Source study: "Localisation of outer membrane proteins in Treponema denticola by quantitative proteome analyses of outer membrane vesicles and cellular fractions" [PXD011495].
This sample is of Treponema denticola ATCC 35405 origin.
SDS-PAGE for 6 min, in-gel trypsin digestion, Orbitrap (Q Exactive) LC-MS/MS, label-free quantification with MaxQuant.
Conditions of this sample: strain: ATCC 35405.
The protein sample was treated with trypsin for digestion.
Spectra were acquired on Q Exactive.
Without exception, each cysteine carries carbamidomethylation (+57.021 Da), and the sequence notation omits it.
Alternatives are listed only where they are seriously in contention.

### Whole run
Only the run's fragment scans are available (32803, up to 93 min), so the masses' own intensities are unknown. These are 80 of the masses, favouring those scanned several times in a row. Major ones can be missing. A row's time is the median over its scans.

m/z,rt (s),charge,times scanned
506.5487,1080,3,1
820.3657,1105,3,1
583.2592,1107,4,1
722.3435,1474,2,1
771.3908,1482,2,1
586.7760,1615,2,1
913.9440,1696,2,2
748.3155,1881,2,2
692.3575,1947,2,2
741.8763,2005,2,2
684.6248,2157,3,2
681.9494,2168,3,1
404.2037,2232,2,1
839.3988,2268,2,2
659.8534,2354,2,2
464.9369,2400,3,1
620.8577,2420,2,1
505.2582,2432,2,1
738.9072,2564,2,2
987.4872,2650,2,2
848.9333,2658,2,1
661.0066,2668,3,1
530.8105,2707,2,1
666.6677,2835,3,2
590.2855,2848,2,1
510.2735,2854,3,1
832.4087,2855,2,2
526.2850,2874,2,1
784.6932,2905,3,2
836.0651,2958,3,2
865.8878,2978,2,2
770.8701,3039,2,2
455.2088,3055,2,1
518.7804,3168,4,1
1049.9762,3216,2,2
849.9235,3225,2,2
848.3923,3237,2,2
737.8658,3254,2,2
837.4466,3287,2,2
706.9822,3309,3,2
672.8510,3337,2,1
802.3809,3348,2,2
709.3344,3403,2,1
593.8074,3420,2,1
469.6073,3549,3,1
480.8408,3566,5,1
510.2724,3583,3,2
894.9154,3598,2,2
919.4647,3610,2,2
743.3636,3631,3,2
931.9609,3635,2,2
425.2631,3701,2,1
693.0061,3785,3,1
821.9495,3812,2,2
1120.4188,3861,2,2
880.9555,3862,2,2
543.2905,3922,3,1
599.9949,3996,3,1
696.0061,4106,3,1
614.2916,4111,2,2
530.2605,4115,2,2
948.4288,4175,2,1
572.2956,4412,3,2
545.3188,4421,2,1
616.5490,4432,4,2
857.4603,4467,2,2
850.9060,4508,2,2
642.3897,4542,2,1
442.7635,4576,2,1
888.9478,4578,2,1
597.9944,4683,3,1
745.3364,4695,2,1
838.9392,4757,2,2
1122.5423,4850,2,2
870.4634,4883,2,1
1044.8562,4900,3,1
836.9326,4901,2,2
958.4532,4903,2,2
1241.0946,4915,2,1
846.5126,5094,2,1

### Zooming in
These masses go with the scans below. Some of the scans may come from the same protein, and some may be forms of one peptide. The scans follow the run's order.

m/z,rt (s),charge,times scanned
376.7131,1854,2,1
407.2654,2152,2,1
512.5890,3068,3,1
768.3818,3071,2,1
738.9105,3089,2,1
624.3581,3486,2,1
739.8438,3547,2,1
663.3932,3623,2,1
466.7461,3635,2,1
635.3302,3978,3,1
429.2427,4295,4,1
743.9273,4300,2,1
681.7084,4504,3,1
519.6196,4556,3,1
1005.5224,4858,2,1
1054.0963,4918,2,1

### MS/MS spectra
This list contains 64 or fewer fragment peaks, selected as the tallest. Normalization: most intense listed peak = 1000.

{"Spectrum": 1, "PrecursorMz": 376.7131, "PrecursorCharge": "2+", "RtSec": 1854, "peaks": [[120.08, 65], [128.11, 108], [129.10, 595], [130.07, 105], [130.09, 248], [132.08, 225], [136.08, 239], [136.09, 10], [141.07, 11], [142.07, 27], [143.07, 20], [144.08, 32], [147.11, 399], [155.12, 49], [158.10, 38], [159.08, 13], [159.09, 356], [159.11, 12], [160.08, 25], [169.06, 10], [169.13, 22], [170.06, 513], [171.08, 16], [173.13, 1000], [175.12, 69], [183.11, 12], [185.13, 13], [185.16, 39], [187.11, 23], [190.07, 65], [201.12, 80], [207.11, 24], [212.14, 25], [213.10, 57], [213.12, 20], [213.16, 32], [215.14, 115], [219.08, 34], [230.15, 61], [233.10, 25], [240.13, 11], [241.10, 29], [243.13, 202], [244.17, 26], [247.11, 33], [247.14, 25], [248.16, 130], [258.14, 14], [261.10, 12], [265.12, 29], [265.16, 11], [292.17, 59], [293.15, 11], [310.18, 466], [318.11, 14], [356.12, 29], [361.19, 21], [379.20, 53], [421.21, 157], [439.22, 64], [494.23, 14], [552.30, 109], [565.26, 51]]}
Plausible peptides: no reliable match

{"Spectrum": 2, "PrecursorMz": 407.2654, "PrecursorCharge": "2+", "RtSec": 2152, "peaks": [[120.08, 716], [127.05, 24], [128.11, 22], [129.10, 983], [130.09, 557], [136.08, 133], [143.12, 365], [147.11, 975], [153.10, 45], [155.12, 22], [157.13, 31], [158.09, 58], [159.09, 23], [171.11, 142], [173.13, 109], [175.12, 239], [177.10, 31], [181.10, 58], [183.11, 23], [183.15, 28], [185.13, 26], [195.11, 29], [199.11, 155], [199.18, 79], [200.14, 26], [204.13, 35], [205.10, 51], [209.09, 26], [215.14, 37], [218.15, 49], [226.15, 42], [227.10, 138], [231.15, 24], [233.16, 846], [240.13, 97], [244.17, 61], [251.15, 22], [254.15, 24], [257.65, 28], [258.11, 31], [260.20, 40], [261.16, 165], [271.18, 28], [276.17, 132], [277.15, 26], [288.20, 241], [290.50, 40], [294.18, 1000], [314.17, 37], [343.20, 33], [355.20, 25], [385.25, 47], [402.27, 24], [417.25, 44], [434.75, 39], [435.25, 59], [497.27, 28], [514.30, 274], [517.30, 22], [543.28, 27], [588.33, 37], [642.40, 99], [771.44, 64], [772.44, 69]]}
Plausible peptides: not identified

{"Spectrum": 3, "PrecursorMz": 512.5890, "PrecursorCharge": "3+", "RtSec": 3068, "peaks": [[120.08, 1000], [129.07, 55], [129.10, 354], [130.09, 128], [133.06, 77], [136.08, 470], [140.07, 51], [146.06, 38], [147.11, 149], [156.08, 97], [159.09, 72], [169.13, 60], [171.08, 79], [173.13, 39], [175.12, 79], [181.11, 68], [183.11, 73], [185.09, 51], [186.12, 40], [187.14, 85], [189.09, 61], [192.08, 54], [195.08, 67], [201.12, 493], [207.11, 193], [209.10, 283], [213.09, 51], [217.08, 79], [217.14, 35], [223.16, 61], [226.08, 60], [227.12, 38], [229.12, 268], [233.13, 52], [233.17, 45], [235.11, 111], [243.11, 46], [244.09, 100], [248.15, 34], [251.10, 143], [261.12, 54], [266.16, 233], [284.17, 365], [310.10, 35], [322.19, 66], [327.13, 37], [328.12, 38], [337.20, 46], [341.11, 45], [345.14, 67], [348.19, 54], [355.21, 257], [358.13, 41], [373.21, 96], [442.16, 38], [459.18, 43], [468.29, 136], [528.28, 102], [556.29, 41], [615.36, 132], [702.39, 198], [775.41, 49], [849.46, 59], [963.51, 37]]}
Plausible peptides: {"VETDQNFSFIAHK": "confident"}
Interpreted peaks:
147.11: y1
284.17: y2
355.21: y3
468.29: y4
615.36: y5
702.39: y6
849.46: y7
963.51: y8
229.12: b2
129.10: y1-H2O
130.09: y1-NH3
266.16: y2-H2O
337.20: y3-H2O
201.12: a2
181.11: int AH-CO
189.09: int TD-CO
207.11: int FS-CO
209.10: int AH
217.08: int TD
235.11: int FS
243.11: int QN
244.09: int DQ
322.19: int IAH
327.13: int TDQ-H2O
345.14: int TDQ
348.19: int SFI
358.13: int DQN
459.18: int TDQN
120.08: imm F

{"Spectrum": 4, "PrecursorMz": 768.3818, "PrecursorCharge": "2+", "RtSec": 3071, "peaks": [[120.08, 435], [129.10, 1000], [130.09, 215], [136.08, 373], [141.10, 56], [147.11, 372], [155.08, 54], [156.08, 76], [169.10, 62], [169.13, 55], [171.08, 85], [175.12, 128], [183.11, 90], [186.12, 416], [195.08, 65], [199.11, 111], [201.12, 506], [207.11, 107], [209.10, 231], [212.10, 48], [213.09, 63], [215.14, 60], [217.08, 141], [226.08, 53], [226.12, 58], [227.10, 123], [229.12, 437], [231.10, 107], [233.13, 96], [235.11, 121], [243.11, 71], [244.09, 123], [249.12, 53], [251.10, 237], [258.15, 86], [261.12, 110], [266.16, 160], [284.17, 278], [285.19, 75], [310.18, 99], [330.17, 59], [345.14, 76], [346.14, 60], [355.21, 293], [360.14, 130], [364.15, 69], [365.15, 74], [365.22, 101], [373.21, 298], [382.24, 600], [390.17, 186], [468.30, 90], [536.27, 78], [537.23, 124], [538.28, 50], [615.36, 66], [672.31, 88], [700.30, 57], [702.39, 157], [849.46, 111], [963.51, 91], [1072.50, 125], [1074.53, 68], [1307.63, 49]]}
Same neutral mass as scan 3, at another charge and at about the same time. Recurring here: that scan's y1, y2, y3, y4, y5, y6, y7 and y8.
Plausible peptides: {"VETDQNFSFIAHK": "confident"}
Interpreted peaks:
147.11: y1
284.17: y2
355.21: y3
468.30: y4
615.36: y5
702.39: y6
849.46: y7
963.51: y8
1307.63: y11
229.12: b2
330.17: b3
129.10: y1-H2O
130.09: y1-NH3
266.16: y2-H2O
1074.53: y9-NH3
201.12: a2
345.14: int TDQ
120.08: imm F

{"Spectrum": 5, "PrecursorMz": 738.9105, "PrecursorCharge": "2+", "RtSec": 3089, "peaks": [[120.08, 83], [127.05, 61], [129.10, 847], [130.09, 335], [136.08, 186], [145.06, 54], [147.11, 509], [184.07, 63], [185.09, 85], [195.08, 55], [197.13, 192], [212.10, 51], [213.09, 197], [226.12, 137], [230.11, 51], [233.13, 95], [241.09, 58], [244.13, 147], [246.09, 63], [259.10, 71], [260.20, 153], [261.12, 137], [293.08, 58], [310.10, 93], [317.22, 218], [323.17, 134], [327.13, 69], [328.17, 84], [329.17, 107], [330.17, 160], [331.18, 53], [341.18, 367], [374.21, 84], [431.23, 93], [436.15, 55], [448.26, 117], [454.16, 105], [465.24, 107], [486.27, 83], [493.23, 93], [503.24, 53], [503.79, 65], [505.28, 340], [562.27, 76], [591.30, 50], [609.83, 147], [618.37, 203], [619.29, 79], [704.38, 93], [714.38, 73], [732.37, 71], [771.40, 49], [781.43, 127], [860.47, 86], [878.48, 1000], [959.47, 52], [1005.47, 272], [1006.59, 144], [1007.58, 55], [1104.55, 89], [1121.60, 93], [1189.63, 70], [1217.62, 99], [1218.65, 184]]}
Plausible peptides: {"RYNQTLNDVLIK": "leaning"}
Interpreted peaks:
147.11: y1
260.20: y2
562.27: b4
1005.47: b8
503.24: b8 2+
1104.55: b9
1217.62: b10
129.10: y1-H2O
130.09: y1-NH3
1189.63: a10
136.08: imm Y

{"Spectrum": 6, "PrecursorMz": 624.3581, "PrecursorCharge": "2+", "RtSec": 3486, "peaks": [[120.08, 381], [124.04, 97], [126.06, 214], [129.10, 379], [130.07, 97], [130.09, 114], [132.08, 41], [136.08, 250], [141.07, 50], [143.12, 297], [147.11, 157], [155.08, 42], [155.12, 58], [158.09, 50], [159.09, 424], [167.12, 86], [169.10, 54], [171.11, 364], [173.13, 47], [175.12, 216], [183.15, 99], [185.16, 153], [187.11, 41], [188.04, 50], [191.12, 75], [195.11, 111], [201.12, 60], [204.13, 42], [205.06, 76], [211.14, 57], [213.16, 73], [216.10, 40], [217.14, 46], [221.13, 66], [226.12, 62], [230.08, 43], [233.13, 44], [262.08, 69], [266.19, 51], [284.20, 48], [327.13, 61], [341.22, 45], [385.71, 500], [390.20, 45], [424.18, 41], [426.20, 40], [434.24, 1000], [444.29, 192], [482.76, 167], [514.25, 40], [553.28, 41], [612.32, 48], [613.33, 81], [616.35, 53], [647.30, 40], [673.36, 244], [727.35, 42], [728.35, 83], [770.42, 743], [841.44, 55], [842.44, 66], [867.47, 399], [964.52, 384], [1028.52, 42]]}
Plausible peptides: {"AVLPPPGGDVIGR": "confident"}
Interpreted peaks:
175.12: y1
444.29: y4
616.35: y6
673.36: y7
770.42: y8
385.71: y8 2+
867.47: y9
434.24: y9 2+
964.52: y10
482.76: y10 2+
171.11: b2
284.20: b3
158.09: y1-NH3
266.19: b3-H2O
143.12: a2
155.08: int PG
167.12: int PP-CO
183.15: int LP-CO
185.16: int VL-CO
195.11: int PP
211.14: int LP
213.16: int VL
230.08: int GGD
327.13: int PGGD
424.18: int PPGGD

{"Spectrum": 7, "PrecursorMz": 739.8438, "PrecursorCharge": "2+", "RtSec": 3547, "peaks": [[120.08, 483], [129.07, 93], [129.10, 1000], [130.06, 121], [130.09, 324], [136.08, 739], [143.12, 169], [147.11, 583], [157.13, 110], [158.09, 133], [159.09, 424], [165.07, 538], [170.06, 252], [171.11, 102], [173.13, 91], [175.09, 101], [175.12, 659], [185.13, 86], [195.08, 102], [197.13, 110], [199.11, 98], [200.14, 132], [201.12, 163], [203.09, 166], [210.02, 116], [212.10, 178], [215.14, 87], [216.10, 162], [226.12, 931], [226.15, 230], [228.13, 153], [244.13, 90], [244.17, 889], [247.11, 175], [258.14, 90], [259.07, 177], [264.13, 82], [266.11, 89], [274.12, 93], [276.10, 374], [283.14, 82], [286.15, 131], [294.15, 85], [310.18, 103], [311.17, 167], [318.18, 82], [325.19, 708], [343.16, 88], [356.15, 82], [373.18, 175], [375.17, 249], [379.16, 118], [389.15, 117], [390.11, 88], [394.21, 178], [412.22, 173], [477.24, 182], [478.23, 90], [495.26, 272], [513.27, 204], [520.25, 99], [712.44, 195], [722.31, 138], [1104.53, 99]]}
Plausible peptides: {"M(+15.99)QVNCDLGGMIPK": "leaning"}
Interpreted peaks:
147.11: y1
244.17: y2
1104.53: y10
276.10: b2
375.17: b3
129.10: y1-H2O
130.09: y1-NH3
226.15: y2-H2O
212.10: b2-CH4SO
259.07: b2-NH3
311.17: b3-CH4SO

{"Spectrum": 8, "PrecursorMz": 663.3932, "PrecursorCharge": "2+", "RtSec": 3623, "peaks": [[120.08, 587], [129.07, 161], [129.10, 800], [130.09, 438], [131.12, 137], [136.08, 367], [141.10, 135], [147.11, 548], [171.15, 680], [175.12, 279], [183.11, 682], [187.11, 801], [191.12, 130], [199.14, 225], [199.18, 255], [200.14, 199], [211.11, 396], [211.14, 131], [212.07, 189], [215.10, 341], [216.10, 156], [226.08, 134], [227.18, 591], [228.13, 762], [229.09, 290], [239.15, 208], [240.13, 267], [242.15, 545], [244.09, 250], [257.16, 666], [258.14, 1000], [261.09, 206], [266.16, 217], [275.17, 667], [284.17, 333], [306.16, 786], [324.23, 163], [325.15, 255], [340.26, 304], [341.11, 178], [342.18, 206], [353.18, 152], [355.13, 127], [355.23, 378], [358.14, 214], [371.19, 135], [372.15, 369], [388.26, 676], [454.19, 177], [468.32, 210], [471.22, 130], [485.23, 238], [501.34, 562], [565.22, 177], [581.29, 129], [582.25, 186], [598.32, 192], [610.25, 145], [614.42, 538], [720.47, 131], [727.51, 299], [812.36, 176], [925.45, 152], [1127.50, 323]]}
Plausible peptides: {"LNNEQILLIQK": "confident"}
Interpreted peaks:
147.11: y1
275.17: y2
388.26: y3
501.34: y4
614.42: y5
727.51: y6
228.13: b2
342.18: b3
471.22: b4
129.10: y1-H2O
130.09: y1-NH3
257.16: y2-H2O
258.14: y2-NH3
211.11: b2-NH3
325.15: b3-NH3
454.19: b4-NH3
200.14: a2
340.26: int ILL
353.18: int EQI-H2O
355.23: int QIL
358.14: int NNE
371.19: int EQI
372.15: int NEQ
468.32: int QILL
485.23: int NEQI

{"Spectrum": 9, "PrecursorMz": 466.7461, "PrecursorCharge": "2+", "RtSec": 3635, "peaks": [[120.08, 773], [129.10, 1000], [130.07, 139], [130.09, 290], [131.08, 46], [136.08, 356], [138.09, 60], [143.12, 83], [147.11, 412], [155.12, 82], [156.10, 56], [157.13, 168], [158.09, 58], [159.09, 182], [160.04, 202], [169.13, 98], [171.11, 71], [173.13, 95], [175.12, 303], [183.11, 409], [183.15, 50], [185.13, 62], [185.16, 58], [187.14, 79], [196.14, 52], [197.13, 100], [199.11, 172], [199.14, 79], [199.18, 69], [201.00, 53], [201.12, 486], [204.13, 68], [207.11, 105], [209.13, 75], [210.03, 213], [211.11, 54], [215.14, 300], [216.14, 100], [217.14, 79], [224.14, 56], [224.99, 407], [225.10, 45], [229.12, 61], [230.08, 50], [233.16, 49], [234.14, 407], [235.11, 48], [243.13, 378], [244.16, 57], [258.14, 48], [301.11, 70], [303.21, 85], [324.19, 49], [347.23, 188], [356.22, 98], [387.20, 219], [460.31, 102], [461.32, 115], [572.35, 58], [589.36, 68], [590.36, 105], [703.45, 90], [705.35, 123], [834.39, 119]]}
Plausible peptides: no peptide assigned

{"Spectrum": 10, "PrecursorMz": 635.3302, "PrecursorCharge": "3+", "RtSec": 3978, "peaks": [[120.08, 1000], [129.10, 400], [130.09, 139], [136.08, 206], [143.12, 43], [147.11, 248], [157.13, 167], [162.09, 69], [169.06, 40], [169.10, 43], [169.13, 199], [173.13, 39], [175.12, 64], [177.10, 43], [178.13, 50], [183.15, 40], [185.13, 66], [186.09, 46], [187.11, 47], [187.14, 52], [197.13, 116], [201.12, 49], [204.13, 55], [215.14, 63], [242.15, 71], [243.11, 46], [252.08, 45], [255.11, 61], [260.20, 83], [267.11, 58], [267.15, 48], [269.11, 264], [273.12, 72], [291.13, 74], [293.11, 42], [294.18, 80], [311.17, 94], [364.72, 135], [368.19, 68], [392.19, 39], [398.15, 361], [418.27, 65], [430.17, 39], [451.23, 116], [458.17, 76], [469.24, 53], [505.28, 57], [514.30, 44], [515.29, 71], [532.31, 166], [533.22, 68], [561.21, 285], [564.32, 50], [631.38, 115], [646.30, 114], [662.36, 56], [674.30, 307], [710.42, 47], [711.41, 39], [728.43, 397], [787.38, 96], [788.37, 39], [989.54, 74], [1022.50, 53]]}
Plausible peptides: {"MHEYIIQGGFPVNGTIK": "confident"}
Interpreted peaks:
147.11: y1
260.20: y2
418.27: y4
532.31: y5
631.38: y6
728.43: y7
364.72: y7 2+
989.54: y10
269.11: b2
398.15: b3
561.21: b4
674.30: b5
787.38: b6
129.10: y1-H2O
130.09: y1-NH3
201.12: y4-NH3 2+
514.30: y5-H2O
710.42: y7-H2O
711.41: y7-NH3
533.22: a4
646.30: a5
169.13: int PV-CO
186.09: int QG
187.14: int TI-CO
197.13: int PV
215.14: int TI
242.15: int IQ
243.11: int QGG
255.11: int NGT-H2O
267.11: int HE
273.12: int NGT
293.11: int EY
311.17: int PVN
368.19: int PVNG
430.17: int HEY
469.24: int PVNGT
120.08: imm F
136.08: imm Y

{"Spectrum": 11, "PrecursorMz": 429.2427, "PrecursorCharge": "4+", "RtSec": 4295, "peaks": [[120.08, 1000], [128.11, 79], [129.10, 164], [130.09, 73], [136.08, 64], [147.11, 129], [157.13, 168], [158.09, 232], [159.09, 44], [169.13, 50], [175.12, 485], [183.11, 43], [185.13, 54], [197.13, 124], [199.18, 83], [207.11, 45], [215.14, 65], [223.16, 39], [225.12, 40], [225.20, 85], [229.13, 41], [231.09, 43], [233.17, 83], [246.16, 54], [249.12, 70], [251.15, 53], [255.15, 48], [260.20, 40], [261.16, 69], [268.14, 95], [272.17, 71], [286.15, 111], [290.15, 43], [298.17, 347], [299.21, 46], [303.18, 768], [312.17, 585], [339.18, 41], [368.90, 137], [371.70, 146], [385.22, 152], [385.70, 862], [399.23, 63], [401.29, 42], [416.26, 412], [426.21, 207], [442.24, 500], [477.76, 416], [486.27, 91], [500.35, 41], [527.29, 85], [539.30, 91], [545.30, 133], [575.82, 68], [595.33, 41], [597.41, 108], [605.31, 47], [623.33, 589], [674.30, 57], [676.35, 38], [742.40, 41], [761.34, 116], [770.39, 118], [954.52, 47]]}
Plausible peptides: {"RLDTHFLALTELGAR with an M+1 precursor": "confident"}
Interpreted peaks:
175.12: y1
246.16: y2
303.18: y3
416.26: y4
545.30: y5
385.22: b3
486.27: b4
623.33: b5
312.17: b5 2+
770.39: b6
385.70: b6 2+
442.24: b7 2+
954.52: b8
477.76: b8 2+
158.09: y1-NH3
229.13: y2-NH3
286.15: y3-NH3
399.23: y4-NH3
527.29: y5-H2O
605.31: b5-H2O
575.82: b10-H2O 2+
595.33: a5
742.40: a6
157.13: int LA-CO
185.13: int LA
197.13: int LT-H2O
215.14: int LT
233.17: int FL-CO
261.16: int FL
120.08: imm F

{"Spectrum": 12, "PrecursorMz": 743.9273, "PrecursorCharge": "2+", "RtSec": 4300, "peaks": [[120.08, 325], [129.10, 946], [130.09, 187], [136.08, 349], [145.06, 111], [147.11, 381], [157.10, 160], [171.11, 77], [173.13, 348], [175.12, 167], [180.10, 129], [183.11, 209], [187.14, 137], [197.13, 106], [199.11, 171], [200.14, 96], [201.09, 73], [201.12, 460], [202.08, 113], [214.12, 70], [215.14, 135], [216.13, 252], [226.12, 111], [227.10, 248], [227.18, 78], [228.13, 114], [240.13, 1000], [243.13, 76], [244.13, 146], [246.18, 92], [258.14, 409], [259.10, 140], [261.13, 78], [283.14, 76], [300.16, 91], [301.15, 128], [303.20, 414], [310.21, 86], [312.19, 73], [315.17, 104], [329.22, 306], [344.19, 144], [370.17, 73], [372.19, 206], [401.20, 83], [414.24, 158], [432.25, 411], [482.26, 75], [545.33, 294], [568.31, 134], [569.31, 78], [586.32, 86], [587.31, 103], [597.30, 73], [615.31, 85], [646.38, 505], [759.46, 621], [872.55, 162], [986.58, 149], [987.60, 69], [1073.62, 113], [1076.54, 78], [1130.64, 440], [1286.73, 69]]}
Plausible peptides: {"ISGVGSNILTIEGVK": "confident"}
Interpreted peaks:
147.11: y1
246.18: y2
303.20: y3
432.25: y4
545.33: y5
646.38: y6
759.46: y7
872.55: y8
1073.62: y10
1130.64: y11
1286.73: y13
201.12: b2
258.14: b3
414.24: b5
615.31: b7
129.10: y1-H2O
130.09: y1-NH3
183.11: b2-H2O
240.13: b3-H2O
597.30: b7-H2O
173.13: a2
145.06: int SG
157.10: int GV
187.14: int LT-CO
197.13: int LT-H2O
200.14: int NI-CO
202.08: int SN
214.12: int GVG
215.14: int LT
226.12: int SGV-H2O
227.18: int IL
228.13: int NI
243.13: int IE
244.13: int SGV
259.10: int GSN
300.16: int IEG
301.15: int SGVG
315.17: int SNI
372.19: int GSNI
401.20: int TIEG

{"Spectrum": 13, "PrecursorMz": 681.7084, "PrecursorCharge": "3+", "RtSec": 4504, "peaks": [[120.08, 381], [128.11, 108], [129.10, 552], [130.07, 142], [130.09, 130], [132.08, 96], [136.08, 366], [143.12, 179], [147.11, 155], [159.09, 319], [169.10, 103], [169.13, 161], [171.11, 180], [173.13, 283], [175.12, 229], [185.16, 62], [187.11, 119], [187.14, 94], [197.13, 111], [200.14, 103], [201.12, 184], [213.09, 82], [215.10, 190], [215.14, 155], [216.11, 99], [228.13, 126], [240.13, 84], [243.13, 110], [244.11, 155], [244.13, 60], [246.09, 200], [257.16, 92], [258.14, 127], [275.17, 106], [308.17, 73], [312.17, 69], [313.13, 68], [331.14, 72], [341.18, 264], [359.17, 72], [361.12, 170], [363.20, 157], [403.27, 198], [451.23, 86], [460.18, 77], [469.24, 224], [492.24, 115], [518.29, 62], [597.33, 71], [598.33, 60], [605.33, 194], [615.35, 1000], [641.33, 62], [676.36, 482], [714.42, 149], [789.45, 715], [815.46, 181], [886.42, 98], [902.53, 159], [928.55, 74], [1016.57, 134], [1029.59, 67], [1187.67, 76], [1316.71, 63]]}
Plausible peptides: {"LGIGWSLEGTTLTVPDKQK": "confident"}
Interpreted peaks:
147.11: y1
275.17: y2
403.27: y3
518.29: y4
615.35: y5
308.17: y5 2+
714.42: y6
815.46: y7
928.55: y8
1029.59: y9
1187.67: y11
1316.71: y12
171.11: b2
129.10: y1-H2O
130.09: y1-NH3
257.16: y2-H2O
258.14: y2-NH3
597.33: y5-H2O
598.33: y5-NH3
143.12: a2
228.13: int GIG
313.13: int GWS-H2O
331.14: int GWS
341.18: int PDK
469.24: int PDKQ
159.09: imm W

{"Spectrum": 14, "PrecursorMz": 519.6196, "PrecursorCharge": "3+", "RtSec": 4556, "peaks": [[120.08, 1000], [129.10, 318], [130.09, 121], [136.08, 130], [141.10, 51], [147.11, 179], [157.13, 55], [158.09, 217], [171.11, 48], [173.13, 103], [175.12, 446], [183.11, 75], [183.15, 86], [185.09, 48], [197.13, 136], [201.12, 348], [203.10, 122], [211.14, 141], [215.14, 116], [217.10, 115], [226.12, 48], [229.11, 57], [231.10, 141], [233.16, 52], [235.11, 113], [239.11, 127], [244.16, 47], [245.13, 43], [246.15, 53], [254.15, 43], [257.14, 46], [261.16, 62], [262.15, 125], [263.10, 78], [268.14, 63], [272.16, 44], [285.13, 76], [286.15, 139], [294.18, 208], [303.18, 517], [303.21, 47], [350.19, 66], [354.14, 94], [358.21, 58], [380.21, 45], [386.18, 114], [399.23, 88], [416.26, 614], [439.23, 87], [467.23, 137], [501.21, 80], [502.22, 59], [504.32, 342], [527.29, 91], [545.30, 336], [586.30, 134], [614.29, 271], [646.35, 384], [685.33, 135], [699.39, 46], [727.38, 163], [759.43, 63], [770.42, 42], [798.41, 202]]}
Plausible peptides: {"LDTHFLALTELGAR": "confident"}
Interpreted peaks:
175.12: y1
246.15: y2
303.18: y3
416.26: y4
545.30: y5
646.35: y6
759.43: y7
467.23: b4
614.29: b5
727.38: b6
798.41: b7
158.09: y1-NH3
286.15: y3-NH3
399.23: y4-NH3
527.29: y5-H2O
201.12: a2
439.23: a4
586.30: a5
699.39: a6
770.42: a7
171.11: int LG
197.13: int LT-H2O
203.10: int TE-CO
215.14: int LT
231.10: int TE
233.16: int FL-CO
239.11: int TH
257.14: int HF-CO
261.16: int FL
285.13: int HF
354.14: int DTH
386.18: int THF
501.21: int DTHF
120.08: imm F

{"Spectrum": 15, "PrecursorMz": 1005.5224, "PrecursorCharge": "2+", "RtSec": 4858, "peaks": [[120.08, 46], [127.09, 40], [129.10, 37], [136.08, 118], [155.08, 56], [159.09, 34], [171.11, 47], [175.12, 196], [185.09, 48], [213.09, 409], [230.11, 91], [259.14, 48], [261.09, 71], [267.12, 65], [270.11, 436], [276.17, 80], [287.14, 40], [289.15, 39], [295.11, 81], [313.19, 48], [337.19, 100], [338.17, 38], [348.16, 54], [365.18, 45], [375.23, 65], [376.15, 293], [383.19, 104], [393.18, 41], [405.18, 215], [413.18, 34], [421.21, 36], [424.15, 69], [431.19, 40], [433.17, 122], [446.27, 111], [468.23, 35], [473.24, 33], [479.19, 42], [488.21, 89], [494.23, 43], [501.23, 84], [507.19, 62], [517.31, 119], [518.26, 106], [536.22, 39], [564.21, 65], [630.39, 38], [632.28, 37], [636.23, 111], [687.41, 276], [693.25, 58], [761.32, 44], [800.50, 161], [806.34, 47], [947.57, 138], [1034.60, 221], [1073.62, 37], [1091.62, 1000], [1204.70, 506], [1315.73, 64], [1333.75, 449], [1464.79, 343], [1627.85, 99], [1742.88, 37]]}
Plausible peptides: {"IGPDYMEIGSFIGLAAVTR": "confident"}
Interpreted peaks:
175.12: y1
276.17: y2
375.23: y3
446.27: y4
517.31: y5
630.39: y6
687.41: y7
800.50: y8
947.57: y9
1034.60: y10
1091.62: y11
1204.70: y12
1333.75: y13
1464.79: y14
1627.85: y15
1742.88: y16
171.11: b2
383.19: b4
806.34: b7
259.14: y2-NH3
1073.62: y11-H2O
1315.73: y13-H2O
365.18: b4-H2O
127.09: int GP-CO
155.08: int GP
185.09: int PD-CO
213.09: int PD
261.09: int ME
267.12: int YM-CO
270.11: int GPD
295.11: int YM
313.19: int GLAA
376.15: int PDY
424.15: int YME
433.17: int GPDY
507.19: int PDYM
636.23: int PDYME
120.08: imm F
136.08: imm Y

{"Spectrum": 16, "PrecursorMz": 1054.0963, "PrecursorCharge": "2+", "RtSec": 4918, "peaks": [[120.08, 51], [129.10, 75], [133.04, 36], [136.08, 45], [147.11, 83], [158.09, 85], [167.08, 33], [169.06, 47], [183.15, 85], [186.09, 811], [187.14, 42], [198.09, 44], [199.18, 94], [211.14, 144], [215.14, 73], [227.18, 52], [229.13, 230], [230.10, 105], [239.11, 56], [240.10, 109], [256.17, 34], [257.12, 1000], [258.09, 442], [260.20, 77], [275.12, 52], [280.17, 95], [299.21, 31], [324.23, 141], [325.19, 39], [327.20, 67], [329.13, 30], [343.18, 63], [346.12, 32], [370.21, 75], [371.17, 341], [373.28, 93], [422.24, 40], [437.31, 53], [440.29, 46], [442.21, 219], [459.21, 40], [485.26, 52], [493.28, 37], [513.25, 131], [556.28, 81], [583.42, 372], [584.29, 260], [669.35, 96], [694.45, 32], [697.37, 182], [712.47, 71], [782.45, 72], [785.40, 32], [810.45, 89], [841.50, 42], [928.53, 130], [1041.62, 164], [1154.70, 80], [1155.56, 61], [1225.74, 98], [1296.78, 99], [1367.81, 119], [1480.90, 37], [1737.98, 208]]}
Plausible peptides: {"NAALPCIAAAILSEEPIILK": "confident"}
Interpreted peaks:
147.11: y1
260.20: y2
373.28: y3
583.42: y5
712.47: y6
841.50: y7
928.53: y8
1041.62: y9
1154.70: y10
1225.74: y11
1296.78: y12
1367.81: y13
1480.90: y14
1737.98: y16
186.09: b2
257.12: b3
370.21: b4
129.10: y1-H2O
694.45: y6-H2O
169.06: b2-NH3
239.11: b3-H2O
240.10: b3-NH3
158.09: a2
229.13: a3
183.15: int LP-CO
199.18: int IL-CO
211.14: int LP
227.18: int IL
230.10: int PC-CO
256.17: int AAL
258.09: int PC
324.23: int PII
327.20: int IAAA
346.12: int SEE
371.17: int LPC
437.31: int PIIL
442.21: int ALPC
459.21: int LSEE
513.25: int PCIAA
584.29: int PCIAAA
133.04: imm C(cam)

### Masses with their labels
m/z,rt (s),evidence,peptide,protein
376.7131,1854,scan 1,unknown,-
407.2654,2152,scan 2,unknown,-
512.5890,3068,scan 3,VETDQNFSFIAHK,murA
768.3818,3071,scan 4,VETDQNFSFIAHK,murA
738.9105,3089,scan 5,RYNQTLNDVLIK (uncertain),"Uncharacterized protein (Q73PB0), if the peptide is right"
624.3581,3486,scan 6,AVLPPPGGDVIGR,murA
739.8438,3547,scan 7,M(+15.99)QVNCDLGGMIPK (uncertain),"murA, if the peptide is right"
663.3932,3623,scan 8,LNNEQILLIQK,Uncharacterized protein (Q73PB0)
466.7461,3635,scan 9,unknown,-
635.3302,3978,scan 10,MHEYIIQGGFPVNGTIK,murA
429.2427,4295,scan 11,RLDTHFLALTELGAR with an M+1 precursor,murA
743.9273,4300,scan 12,ISGVGSNILTIEGVK,murA
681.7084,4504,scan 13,LGIGWSLEGTTLTVPDKQK,murA
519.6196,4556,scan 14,LDTHFLALTELGAR,murA
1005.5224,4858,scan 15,IGPDYMEIGSFIGLAAVTR,murA
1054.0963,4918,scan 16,NAALPCIAAAILSEEPIILK,murA

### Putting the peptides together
- Scans 3, 4, 6, 10, 11, 12, 13, 14, 15 and 16: 9 peptides of UDP-N-acetylglucosamine 1-carboxyvinyltransferase (murA, Q73Q03). These scans cover residues 1-17, 23-42, 109-121, 123-150, 205-219, 228-246 and 269-287 of its 426 residues. Scan 7 may belong here too.